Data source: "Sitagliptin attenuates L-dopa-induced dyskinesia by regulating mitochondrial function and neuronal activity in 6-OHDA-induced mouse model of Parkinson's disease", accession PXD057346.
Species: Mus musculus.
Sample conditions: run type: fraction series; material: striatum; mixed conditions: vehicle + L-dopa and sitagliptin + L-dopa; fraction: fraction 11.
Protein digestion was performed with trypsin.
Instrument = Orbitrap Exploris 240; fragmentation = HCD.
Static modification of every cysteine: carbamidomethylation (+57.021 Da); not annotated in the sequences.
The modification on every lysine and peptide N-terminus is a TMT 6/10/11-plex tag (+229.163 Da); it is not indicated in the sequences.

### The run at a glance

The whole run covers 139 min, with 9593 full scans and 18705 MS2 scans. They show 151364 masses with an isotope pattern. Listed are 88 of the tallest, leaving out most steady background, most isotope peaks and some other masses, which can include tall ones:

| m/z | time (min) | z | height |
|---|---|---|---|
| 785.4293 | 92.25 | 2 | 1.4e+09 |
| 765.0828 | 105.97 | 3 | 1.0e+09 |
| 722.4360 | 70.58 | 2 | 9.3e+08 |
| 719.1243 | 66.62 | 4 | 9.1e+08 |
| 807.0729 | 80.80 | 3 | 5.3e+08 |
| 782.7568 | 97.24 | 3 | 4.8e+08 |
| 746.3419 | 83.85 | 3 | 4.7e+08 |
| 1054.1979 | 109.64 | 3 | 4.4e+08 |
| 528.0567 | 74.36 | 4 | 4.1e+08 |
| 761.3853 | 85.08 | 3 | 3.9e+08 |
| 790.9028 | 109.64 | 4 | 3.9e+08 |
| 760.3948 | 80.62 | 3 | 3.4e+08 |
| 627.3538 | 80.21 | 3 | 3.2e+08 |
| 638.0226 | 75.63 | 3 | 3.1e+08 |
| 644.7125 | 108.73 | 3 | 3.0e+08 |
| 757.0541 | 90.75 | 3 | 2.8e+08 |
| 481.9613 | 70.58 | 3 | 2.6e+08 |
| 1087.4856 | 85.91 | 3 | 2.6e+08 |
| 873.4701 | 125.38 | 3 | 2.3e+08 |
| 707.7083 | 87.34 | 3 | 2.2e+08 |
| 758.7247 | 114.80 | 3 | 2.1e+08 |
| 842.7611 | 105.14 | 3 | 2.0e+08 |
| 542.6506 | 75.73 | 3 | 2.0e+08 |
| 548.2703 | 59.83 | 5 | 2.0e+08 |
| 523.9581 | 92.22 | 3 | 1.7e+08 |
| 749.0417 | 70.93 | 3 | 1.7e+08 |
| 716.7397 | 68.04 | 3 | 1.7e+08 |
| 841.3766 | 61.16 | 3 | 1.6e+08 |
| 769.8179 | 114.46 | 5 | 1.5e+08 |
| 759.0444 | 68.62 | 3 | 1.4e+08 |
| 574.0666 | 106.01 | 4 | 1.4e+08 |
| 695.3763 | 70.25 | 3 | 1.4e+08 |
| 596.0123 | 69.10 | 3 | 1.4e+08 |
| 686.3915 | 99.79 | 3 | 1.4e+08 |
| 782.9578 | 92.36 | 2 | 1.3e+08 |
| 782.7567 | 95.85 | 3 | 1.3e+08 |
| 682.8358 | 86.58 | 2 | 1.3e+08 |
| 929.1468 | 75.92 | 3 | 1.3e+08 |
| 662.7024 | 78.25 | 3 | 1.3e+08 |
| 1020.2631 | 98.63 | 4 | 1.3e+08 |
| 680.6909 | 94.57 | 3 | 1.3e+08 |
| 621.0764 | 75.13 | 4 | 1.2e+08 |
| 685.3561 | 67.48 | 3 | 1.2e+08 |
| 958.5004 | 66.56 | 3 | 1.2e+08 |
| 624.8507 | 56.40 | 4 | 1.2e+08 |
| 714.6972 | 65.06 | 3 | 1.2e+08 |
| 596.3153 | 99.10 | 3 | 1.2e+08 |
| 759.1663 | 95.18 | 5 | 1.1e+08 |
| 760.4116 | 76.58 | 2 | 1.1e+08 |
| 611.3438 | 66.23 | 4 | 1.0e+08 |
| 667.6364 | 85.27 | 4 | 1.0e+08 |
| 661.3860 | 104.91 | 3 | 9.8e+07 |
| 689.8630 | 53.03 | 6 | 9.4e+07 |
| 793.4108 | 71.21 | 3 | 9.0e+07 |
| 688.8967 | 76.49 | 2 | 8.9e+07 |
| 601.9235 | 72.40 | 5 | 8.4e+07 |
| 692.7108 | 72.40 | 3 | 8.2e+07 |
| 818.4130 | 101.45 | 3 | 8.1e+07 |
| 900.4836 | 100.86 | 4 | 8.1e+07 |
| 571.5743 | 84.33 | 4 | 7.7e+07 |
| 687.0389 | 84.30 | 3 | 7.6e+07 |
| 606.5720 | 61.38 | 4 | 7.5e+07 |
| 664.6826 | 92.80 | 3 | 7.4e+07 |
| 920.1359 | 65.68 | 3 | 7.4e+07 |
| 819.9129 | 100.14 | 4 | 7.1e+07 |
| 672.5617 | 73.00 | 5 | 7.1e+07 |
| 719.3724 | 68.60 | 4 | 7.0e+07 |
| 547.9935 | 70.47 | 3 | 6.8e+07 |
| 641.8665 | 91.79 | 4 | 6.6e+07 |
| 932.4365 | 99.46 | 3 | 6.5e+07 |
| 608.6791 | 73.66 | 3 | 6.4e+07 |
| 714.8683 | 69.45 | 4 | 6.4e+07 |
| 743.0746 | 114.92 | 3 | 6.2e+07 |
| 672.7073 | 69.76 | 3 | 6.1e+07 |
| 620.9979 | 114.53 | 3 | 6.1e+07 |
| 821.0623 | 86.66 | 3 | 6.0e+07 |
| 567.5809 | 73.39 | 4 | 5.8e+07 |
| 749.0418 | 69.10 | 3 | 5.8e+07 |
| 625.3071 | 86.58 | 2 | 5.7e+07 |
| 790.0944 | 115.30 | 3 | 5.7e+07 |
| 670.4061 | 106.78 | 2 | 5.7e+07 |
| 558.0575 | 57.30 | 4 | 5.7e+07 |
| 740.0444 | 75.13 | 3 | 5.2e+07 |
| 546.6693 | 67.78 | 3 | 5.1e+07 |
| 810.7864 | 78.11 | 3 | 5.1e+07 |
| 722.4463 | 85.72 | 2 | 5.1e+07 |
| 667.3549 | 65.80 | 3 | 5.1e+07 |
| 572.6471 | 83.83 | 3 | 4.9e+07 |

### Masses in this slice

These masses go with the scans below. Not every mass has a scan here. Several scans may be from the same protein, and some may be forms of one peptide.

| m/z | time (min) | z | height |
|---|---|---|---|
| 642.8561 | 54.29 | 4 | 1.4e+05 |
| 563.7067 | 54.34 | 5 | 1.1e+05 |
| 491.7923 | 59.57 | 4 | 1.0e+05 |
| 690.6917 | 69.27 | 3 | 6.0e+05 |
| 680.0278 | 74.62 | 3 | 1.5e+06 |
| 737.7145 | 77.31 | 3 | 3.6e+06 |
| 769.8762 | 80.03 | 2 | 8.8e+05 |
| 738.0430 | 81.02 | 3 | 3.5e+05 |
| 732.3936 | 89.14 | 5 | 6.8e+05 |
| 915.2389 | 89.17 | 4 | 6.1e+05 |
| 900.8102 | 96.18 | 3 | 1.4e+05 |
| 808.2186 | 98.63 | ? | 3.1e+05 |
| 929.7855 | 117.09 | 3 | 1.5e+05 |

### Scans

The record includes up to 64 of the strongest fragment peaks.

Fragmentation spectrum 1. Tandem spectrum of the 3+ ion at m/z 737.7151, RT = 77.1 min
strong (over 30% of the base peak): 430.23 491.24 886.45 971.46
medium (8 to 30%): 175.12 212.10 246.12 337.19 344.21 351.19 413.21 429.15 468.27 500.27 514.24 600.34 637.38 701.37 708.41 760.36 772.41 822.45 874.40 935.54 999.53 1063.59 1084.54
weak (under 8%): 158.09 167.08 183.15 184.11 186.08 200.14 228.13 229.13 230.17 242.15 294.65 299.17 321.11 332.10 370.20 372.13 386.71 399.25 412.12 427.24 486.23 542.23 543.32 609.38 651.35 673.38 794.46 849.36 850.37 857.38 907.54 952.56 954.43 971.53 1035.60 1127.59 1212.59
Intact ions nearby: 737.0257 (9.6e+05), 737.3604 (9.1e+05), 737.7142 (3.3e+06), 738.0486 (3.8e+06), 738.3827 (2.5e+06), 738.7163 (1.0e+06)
Top hit: NM[Oxidation]PLANLQIPNCGLPSAR
Probability correct: 0.99
Protein: BDNF/NT-3 growth factors receptor (Ntrk2, P15209)
Assigned peaks:
- 158.09: y1-NH3
- 175.12: y1
- 184.11: int(PN-CO)
- 186.08: int(AN)
- 200.14: int(NL-CO)
- 212.10: int(PN)
- 228.13: int(NL)
- 229.13: y2-NH3
- 230.17: cleaved tag
- 242.15: int(LQ)
- 299.17: int(LAN)
- 332.10: int(NCG)
- 344.21: b1
- 372.13: int(PNC)
- 413.21: y4-NH3
- 427.24: b2-CH4SO
- 429.15: int(PNCG)
- 430.23: y4
- 486.23: y9++
- 491.24: b2
- 542.23: int(PNCGL)
- 543.32: y5
- 600.34: y6
- 637.38: b4-CH4SO
- 673.38: a4
- 701.37: b4
- 708.41: b5-CH4SO
- 760.36: y7
- 772.41: b5
- 822.45: b6-CH4SO
- 857.38: y8-NH3
- 874.40: y8
- 886.45: b6
- 935.54: b7-CH4SO
- 954.43: y9-NH3
- 971.46: y9
- 999.53: b7
- 1063.59: b8-CH4SO
- 1084.54: y10
- 1127.59: b8
- 1212.59: y11

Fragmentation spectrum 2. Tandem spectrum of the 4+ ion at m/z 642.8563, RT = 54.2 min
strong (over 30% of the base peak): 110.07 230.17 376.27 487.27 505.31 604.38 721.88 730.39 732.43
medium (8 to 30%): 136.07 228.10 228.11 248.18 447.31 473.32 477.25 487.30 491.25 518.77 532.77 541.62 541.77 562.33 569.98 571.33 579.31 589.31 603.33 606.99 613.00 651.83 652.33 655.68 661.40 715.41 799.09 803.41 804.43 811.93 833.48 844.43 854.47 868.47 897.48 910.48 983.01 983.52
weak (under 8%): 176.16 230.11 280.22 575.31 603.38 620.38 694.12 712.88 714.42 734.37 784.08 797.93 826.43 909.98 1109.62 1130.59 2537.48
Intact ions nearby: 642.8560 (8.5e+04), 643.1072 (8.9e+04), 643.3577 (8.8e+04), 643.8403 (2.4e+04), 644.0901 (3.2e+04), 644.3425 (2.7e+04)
Top hit: KAENTRWDYLTQVEK
Probability correct: 0.99
Protein: Calcyclin-binding protein (Cacybp, Q9CXW3)
Assigned peaks:
- 136.07: immonium Y
- 230.11: int(TQ)
- 230.17: cleaved tag
- 376.27: y1
- 487.27: b8+++
- 487.30: y2-H2O
- 505.31: y2
- 541.62: b9+++
- 571.33: b6-NH3++
- 579.31: b10+++
- 604.38: y3
- 613.00: b11+++
- 655.68: b12+++
- 714.42: y4-H2O
- 715.41: y4-NH3
- 721.88: b8-NH3++
- 730.39: b8++
- 732.43: y4
- 803.41: b9-NH3++
- 811.93: b9++
- 833.48: y5
- 868.47: b10++
- 909.98: b11-H2O++
- 910.48: b11-NH3++
- 983.01: b12++
- 983.52: b12++ iso1
- 1109.62: y7

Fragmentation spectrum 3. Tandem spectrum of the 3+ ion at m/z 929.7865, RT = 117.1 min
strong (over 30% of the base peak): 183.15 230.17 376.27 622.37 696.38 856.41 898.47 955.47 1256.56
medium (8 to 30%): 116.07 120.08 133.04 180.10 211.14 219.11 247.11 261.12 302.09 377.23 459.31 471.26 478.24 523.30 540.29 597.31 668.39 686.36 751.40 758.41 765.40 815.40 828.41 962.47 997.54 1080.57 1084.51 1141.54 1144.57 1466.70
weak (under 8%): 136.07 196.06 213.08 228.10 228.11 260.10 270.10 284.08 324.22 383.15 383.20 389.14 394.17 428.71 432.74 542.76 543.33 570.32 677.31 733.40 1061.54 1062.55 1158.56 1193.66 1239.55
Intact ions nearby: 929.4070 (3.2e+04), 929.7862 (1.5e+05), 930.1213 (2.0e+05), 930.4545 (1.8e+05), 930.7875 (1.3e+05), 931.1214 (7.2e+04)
Top hit: FYGVCVEGDPLIM[Oxidation]VFEYM[Oxidation]K
Probability correct: 0.99
Protein: BDNF/NT-3 growth factors receptor (Ntrk2, P15209)
Assigned peaks:
- 120.08: immonium F
- 133.04: immonium C(cam)
- 136.07: immonium Y
- 183.15: int(PL-CO)
- 211.14: int(PL)
- 213.08: int(DP)
- 219.11: int(M[Oxidation]V-CO)
- 230.17: cleaved tag
- 247.11: int(M[Oxidation]V)
- 260.10: int(VC)
- 261.12: int(IM[Oxidation])
- 270.10: int(GDP)
- 284.08: int(EGD-H2O)
- 302.09: int(EGD)
- 324.22: int(PLI)
- 376.27: y1
- 377.23: b1
- 389.14: int(CVE)
- 394.17: int(M[Oxidation]VF)
- 459.31: y2-CH4SO
- 471.26: int(PLIM[Oxidation])
- 523.30: y2
- 540.29: b2
- 570.32: int(PLIM[Oxidation]V)
- 597.31: b3
- 622.37: y3-CH4SO
- 668.39: a4
- 686.36: y3
- 696.38: b4
- 751.40: y4-CH4SO
- 815.40: y4
- 828.41: a5
- 856.41: b5
- 898.47: y5-CH4SO
- 955.47: b6
- 962.47: y5
- 997.54: y6-CH4SO
- 1061.54: y6
- 1062.55: y6 iso1
- 1084.51: b7
- 1141.54: b8
- 1144.57: y7-CH4SO
- 1256.56: b9
- 1466.70: b11

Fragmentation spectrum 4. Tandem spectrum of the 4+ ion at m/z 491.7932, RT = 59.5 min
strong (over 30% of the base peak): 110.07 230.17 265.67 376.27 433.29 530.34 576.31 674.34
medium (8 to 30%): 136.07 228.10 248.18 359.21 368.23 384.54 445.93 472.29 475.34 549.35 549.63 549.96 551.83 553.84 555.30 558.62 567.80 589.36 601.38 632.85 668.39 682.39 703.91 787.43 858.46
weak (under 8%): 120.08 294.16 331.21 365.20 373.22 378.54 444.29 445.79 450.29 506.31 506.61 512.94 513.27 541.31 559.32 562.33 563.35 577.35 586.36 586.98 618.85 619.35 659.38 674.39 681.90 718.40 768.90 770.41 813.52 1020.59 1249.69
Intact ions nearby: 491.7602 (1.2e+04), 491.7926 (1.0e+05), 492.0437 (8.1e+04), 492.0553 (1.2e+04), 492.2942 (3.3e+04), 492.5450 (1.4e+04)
Top hit: ELSDIAHRIVAPGK
Probability correct: 0.99
Protein: Fructose-bisphosphate aldolase A (Aldoa, P05064)
Assigned peaks:
- 110.07: immonium H
- 230.17: cleaved tag
- 265.67: y3++
- 294.16: int(HR)
- 331.21: a1
- 359.21: b1
- 365.20: int(AHR)
- 376.27: y1
- 384.54: b8+++
- 433.29: y2
- 444.29: a2
- 472.29: b2
- 506.31: int(HRIV)
- 530.34: y3
- 541.31: b3-H2O
- 553.84: y8++
- 559.32: b3
- 567.80: b8-NH3++
- 576.31: b8++
- 589.36: y9++
- 601.38: y4
- 632.85: b9++
- 674.34: b4
- 682.39: b10++
- 787.43: b5
- 813.52: y6
- 858.46: b6

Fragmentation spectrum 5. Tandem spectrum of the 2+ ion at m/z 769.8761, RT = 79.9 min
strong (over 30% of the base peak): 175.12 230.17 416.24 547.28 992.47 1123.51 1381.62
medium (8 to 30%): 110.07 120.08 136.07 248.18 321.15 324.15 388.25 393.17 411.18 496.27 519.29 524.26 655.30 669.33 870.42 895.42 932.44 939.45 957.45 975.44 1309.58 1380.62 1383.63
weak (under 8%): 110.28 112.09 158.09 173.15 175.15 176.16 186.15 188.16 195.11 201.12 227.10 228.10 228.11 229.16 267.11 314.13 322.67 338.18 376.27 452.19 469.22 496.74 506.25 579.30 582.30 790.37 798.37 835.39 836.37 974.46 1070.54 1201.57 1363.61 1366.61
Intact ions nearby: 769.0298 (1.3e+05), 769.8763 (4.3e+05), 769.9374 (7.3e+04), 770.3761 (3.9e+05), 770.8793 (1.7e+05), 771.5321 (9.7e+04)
Top hit: WMPPESIMYR
Probability correct: 0.99
Protein: BDNF/NT-3 growth factors receptor (Ntrk2, P15209) (or a close relative)
Assigned peaks:
- 112.09: immonium R-NH3
- 136.07: immonium Y
- 158.09: y1-NH3
- 175.12: y1
- 195.11: int(PP)
- 201.12: int(SI)
- 227.10: int(PE)
- 230.17: cleaved tag
- 314.13: int(PES)
- 321.15: y2-NH3
- 324.15: int(PPE)
- 338.18: y2
- 388.25: a1
- 411.18: int(PPES)
- 416.24: b1
- 452.19: y3-NH3
- 469.22: y3
- 496.74: y8++
- 519.29: a2
- 524.26: int(PPESI)
- 547.28: b2
- 582.30: y4
- 655.30: int(PPESIM)
- 669.33: y5
- 798.37: y6
- 870.42: b5
- 895.42: y7
- 939.45: b6-H2O
- 957.45: b6
- 974.46: y8-H2O
- 975.44: y8-NH3
- 992.47: y8
- 1070.54: b7
- 1123.51: y9
- 1201.57: b8

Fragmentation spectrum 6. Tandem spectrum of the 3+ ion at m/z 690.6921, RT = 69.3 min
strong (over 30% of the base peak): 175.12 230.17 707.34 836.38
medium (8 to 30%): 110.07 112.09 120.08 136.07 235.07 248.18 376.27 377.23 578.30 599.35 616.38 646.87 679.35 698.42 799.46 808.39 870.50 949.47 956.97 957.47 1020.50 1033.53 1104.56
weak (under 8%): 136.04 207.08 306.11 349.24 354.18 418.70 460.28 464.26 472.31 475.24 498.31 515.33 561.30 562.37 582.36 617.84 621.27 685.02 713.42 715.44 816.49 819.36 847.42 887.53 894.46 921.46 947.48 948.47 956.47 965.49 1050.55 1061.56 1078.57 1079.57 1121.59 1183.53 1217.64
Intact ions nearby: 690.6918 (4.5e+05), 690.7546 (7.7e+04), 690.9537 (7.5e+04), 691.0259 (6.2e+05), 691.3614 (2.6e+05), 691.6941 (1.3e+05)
Top hit: FSNEEIAM[Dioxidation]ATVTALRR
Probability correct: 0.90
Protein: Fructose-bisphosphate aldolase A (Aldoa, P05064)
Assigned peaks:
- 112.09: immonium R-NH3
- 120.08: immonium F
- 175.12: y1
- 207.08: int(AM[Dioxidation]-CO)
- 230.17: cleaved tag
- 235.07: int(AM[Dioxidation])
- 306.11: int(AM[Dioxidation]A)
- 349.24: a1
- 377.23: b1
- 464.26: b2
- 498.31: y4-NH3
- 515.33: y4
- 561.30: y10++
- 578.30: b3
- 599.35: y5-NH3
- 616.38: y5
- 617.84: y11++
- 679.35: a4
- 685.02: precursor-NH3+++
- 698.42: y6-NH3
- 707.34: b4
- 715.44: y6
- 799.46: y7-NH3
- 808.39: a5
- 816.49: y7
- 819.36: b5-NH3
- 836.38: b5
- 847.42: y15++
- 870.50: y8-NH3
- 887.53: y8
- 948.47: b15++
- 949.47: b6
- 1020.50: b7
- 1033.53: y9-NH3
- 1050.55: y9
- 1104.56: y10-NH3
- 1121.59: y10
- 1183.53: b8
- 1217.64: y11-NH3

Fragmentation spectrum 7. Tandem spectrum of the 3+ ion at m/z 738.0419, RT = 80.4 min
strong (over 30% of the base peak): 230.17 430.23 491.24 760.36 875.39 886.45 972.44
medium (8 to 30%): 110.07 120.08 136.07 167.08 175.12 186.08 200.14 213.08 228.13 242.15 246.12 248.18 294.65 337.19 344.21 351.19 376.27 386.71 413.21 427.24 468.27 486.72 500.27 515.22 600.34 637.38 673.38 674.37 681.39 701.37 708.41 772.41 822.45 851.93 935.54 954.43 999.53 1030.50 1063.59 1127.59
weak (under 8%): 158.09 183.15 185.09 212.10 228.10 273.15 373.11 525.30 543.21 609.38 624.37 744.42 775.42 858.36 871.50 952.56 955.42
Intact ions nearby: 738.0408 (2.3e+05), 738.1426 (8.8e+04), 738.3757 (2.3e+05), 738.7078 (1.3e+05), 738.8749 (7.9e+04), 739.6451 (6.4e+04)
Against scan 1, the neutral mass is about 0.98 Da heavier. Shared peaks include that scan's b5, b6, b7, b8, y1, y4, y6 and y7. Moved by the same mass, divided by the ion's charge: scan 1's y8 to 875.39, y9 to 972.44, y9++ to 486.72.
Top hit: NM[Oxidation]PLANLQIPN[Deamidated]CGLPSAR
Probability correct: 0.99
Protein: BDNF/NT-3 growth factors receptor (Ntrk2, P15209)
Assigned peaks:
- 158.09: y1-NH3
- 167.08: int(PS-H2O)
- 175.12: y1
- 185.09: int(PS)
- 186.08: int(AN)
- 200.14: int(NL-CO)
- 213.08: int(PN[Deamidated])
- 228.13: int(NL)
- 230.17: cleaved tag
- 242.15: int(LQ)
- 344.21: b1
- 373.11: int(PN[Deamidated]C)
- 413.21: y4-NH3
- 427.24: b2-CH4SO
- 430.23: y4
- 486.72: y9++
- 491.24: b2
- 525.30: y5-H2O
- 543.21: int(PN[Deamidated]CGL)
- 600.34: y6
- 637.38: b4-CH4SO
- 673.38: a4
- 701.37: b4
- 708.41: b5-CH4SO
- 744.42: a5
- 760.36: y7
- 772.41: b5
- 822.45: b6-CH4SO
- 858.36: y8-NH3
- 875.39: y8
- 886.45: b6
- 935.54: b7-CH4SO
- 954.43: y9-H2O
- 955.42: y9-NH3
- 972.44: y9
- 999.53: b7
- 1063.59: b8-CH4SO
- 1127.59: b8

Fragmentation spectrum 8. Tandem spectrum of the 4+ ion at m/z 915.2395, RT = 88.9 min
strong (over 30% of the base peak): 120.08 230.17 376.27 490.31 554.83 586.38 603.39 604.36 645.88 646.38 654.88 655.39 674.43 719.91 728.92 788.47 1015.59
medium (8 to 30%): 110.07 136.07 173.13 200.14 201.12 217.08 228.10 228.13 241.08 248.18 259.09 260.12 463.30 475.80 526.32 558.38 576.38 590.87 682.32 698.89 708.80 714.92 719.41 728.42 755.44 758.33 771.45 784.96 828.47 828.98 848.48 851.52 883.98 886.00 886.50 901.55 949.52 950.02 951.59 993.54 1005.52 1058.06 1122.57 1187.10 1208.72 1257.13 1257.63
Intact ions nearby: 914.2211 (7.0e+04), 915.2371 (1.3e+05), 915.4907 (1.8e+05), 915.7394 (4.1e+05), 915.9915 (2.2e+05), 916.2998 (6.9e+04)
Top hit: RTVPPAVTGVTFLSGGQSEEEASINLNAINK
Probability correct: 0.99
Protein: Fructose-bisphosphate aldolase A (Aldoa, P05064)
Assigned peaks:
- 120.08: immonium F
- 173.13: int(TV-CO)
- 200.14: int(IN-CO)
- 201.12: int(TV)
- 217.08: int(SE)
- 228.13: int(IN)
- 230.17: cleaved tag
- 241.08: int(EE-H2O)
- 259.09: int(EE)
- 376.27: y1
- 475.80: b7++
- 490.31: y2
- 526.32: b8++
- 554.83: b9++
- 558.38: a3
- 586.38: b3
- 603.39: y3
- 604.36: b10++
- 645.88: b11-H2O++
- 646.38: b11-H2O++ iso1
- 654.88: b11++
- 655.39: b11++ iso1
- 674.43: y4
- 719.41: b12-H2O++
- 719.91: b12-H2O++ iso1
- 728.42: b12++
- 771.45: y5-NH3
- 784.96: b13++
- 788.47: y5
- 828.47: b14++
- 851.52: b6
- 901.55: y6
- 949.52: b17++
- 950.02: b17++ iso1
- 1015.59: y7

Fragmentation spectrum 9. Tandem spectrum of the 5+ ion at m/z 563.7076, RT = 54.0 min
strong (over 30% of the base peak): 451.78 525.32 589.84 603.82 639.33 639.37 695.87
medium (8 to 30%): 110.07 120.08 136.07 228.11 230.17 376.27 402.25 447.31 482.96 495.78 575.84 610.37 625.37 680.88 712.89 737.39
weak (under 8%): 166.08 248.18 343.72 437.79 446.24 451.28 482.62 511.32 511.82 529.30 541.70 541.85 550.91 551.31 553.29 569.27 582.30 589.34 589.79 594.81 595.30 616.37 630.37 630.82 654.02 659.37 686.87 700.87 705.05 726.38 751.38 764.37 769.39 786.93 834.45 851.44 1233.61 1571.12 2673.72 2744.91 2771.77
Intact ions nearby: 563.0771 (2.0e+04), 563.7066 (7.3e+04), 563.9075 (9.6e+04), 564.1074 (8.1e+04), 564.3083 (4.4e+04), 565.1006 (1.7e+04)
Top hit: TDKVFEVM[Oxidation]LATDRSHYAK
Probability correct: 0.99
Protein: Protein-L-isoaspartate(D-aspartate) O-methyltransferase (Pcmt1, P23506)
Assigned peaks:
- 110.07: immonium H
- 120.08: immonium F
- 136.07: immonium Y
- 230.17: cleaved tag
- 376.27: y1
- 402.25: b3++
- 446.24: b2
- 447.31: y2
- 451.78: b4++
- 495.78: y6++
- 525.32: b5++
- 550.91: precursor-CH4SO^5
- 553.29: y7++
- 589.84: b6++
- 594.81: y8-H2O++
- 595.30: y8-NH3++
- 603.82: y8++
- 610.37: y3
- 630.37: b7-H2O++
- 630.82: y9-NH3++
- 639.33: y9++
- 639.37: b7++
- 686.87: y10-H2O++
- 695.87: y10++
- 712.89: b8++
- 737.39: y11-CH4SO++
- 769.39: y11++
- 834.45: y5

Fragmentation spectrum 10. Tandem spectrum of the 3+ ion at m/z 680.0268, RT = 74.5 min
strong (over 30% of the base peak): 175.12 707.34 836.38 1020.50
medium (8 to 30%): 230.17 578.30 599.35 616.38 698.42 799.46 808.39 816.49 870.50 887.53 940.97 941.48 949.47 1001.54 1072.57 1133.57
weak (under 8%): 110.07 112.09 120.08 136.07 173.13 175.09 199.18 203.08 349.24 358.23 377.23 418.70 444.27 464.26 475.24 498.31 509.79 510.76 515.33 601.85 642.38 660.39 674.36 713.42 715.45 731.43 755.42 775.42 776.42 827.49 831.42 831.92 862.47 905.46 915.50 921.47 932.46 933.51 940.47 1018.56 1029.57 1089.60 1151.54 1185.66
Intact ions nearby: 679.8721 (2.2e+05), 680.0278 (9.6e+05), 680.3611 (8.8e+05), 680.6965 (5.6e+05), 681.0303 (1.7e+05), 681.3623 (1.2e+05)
Compared with scan 6, the neutral mass is about 32.00 Da lighter. The peaks in common include scan 6's b6, b7, y1, y4, y5, y6, y7 and y8. Shifted by that mass, divided by the ion's charge: scan 6's b8 to 1151.54, y9 to 1018.56, y10 to 1089.60, y11++ to 601.85, y15++ to 831.42.
Top hit: FSNEEIAMATVTALRR
Probability correct: 0.99
Protein: Fructose-bisphosphate aldolase A (Aldoa, P05064)
Assigned peaks:
- 112.09: immonium R-NH3
- 120.08: immonium F
- 175.09: int(AM-CO)
- 175.12: y1
- 203.08: int(AM)
- 230.17: cleaved tag
- 349.24: a1
- 358.23: y6++
- 377.23: b1
- 444.27: y8++
- 464.26: b2
- 498.31: y4-NH3
- 509.79: y9++
- 515.33: y4
- 578.30: b3
- 599.35: y5-NH3
- 601.85: y11++
- 616.38: y5
- 698.42: y6-NH3
- 707.34: b4
- 715.45: y6
- 799.46: y7-NH3
- 808.39: a5
- 816.49: y7
- 831.42: y15++
- 831.92: y15++ iso1
- 836.38: b5
- 870.50: y8-NH3
- 887.53: y8
- 921.47: a6
- 949.47: b6
- 1001.54: y9-NH3
- 1018.56: y9
- 1020.50: b7
- 1072.57: y10-NH3
- 1089.60: y10
- 1151.54: b8
- 1185.66: y11-NH3

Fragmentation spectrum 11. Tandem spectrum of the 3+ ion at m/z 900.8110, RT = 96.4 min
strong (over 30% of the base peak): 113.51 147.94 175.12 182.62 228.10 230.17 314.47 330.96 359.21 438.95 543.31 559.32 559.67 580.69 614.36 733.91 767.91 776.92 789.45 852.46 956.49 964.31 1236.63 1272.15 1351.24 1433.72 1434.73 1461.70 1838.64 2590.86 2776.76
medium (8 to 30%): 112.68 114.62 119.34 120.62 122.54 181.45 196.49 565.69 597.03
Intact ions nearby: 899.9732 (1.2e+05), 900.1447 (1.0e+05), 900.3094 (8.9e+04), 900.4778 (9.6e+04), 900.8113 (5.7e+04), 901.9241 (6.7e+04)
Top hit: ELSPGRVVAEPTSLMDVFPTVAR
Probability correct: 0.60
Protein: Steryl-sulfatase (Sts, P50427), if the peptide is right
Assigned peaks:
- 175.12: y1
- 230.17: cleaved tag
- 359.21: b1
- 543.31: y5
- 559.32: b3
- 767.91: b13-H2O++
- 776.92: b13++
- 789.45: y7
- 852.46: b6-NH3
- 956.49: b16++
- 1433.72: y13
- 1434.73: y13 iso1

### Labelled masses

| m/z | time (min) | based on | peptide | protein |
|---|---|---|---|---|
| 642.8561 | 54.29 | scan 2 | KAENTRWDYLTQVEK | Cacybp |
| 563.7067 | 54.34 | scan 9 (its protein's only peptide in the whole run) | TDKVFEVM[Oxidation]LATDRSHYAK | Pcmt1 (rests on one peptide) |
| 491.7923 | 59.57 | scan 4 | ELSDIAHRIVAPGK | Aldoa |
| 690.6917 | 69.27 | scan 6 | FSNEEIAM[Dioxidation]ATVTALRR | Aldoa |
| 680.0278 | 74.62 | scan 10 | FSNEEIAMATVTALRR | Aldoa |
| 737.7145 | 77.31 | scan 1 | NM[Oxidation]PLANLQIPNCGLPSAR | Ntrk2 |
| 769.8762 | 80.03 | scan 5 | WMPPESIMYR | Ntrk2 (or a close relative) |
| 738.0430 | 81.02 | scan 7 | NM[Oxidation]PLANLQIPN[Deamidated]CGLPSAR | Ntrk2 |
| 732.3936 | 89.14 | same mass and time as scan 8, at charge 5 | RTVPPAVTGVTFLSGGQSEEEASINLNAINK | Aldoa |
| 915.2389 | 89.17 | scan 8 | RTVPPAVTGVTFLSGGQSEEEASINLNAINK | Aldoa |
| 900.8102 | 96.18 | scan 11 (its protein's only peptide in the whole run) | ELSPGRVVAEPTSLMDVFPTVAR (uncertain) | Sts, if the peptide is right (rests on one peptide) |
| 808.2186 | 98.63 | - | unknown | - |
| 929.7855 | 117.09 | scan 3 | FYGVCVEGDPLIM[Oxidation]VFEYM[Oxidation]K | Ntrk2 |

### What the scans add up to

- Scans 1, 3, 5 and 7: 3 peptides of BDNF/NT-3 growth factors receptor (Ntrk2, P15209). These scans cover residues 183-200, 602-620 and 718-727 of its 821 residues. 1 of the peptides could also come from a close relative.
- Scans 4, 6, 8 and 10: 3 peptides of Fructose-bisphosphate aldolase A (Aldoa, P05064). These scans cover residues 15-28 and 244-289 of its 364 residues.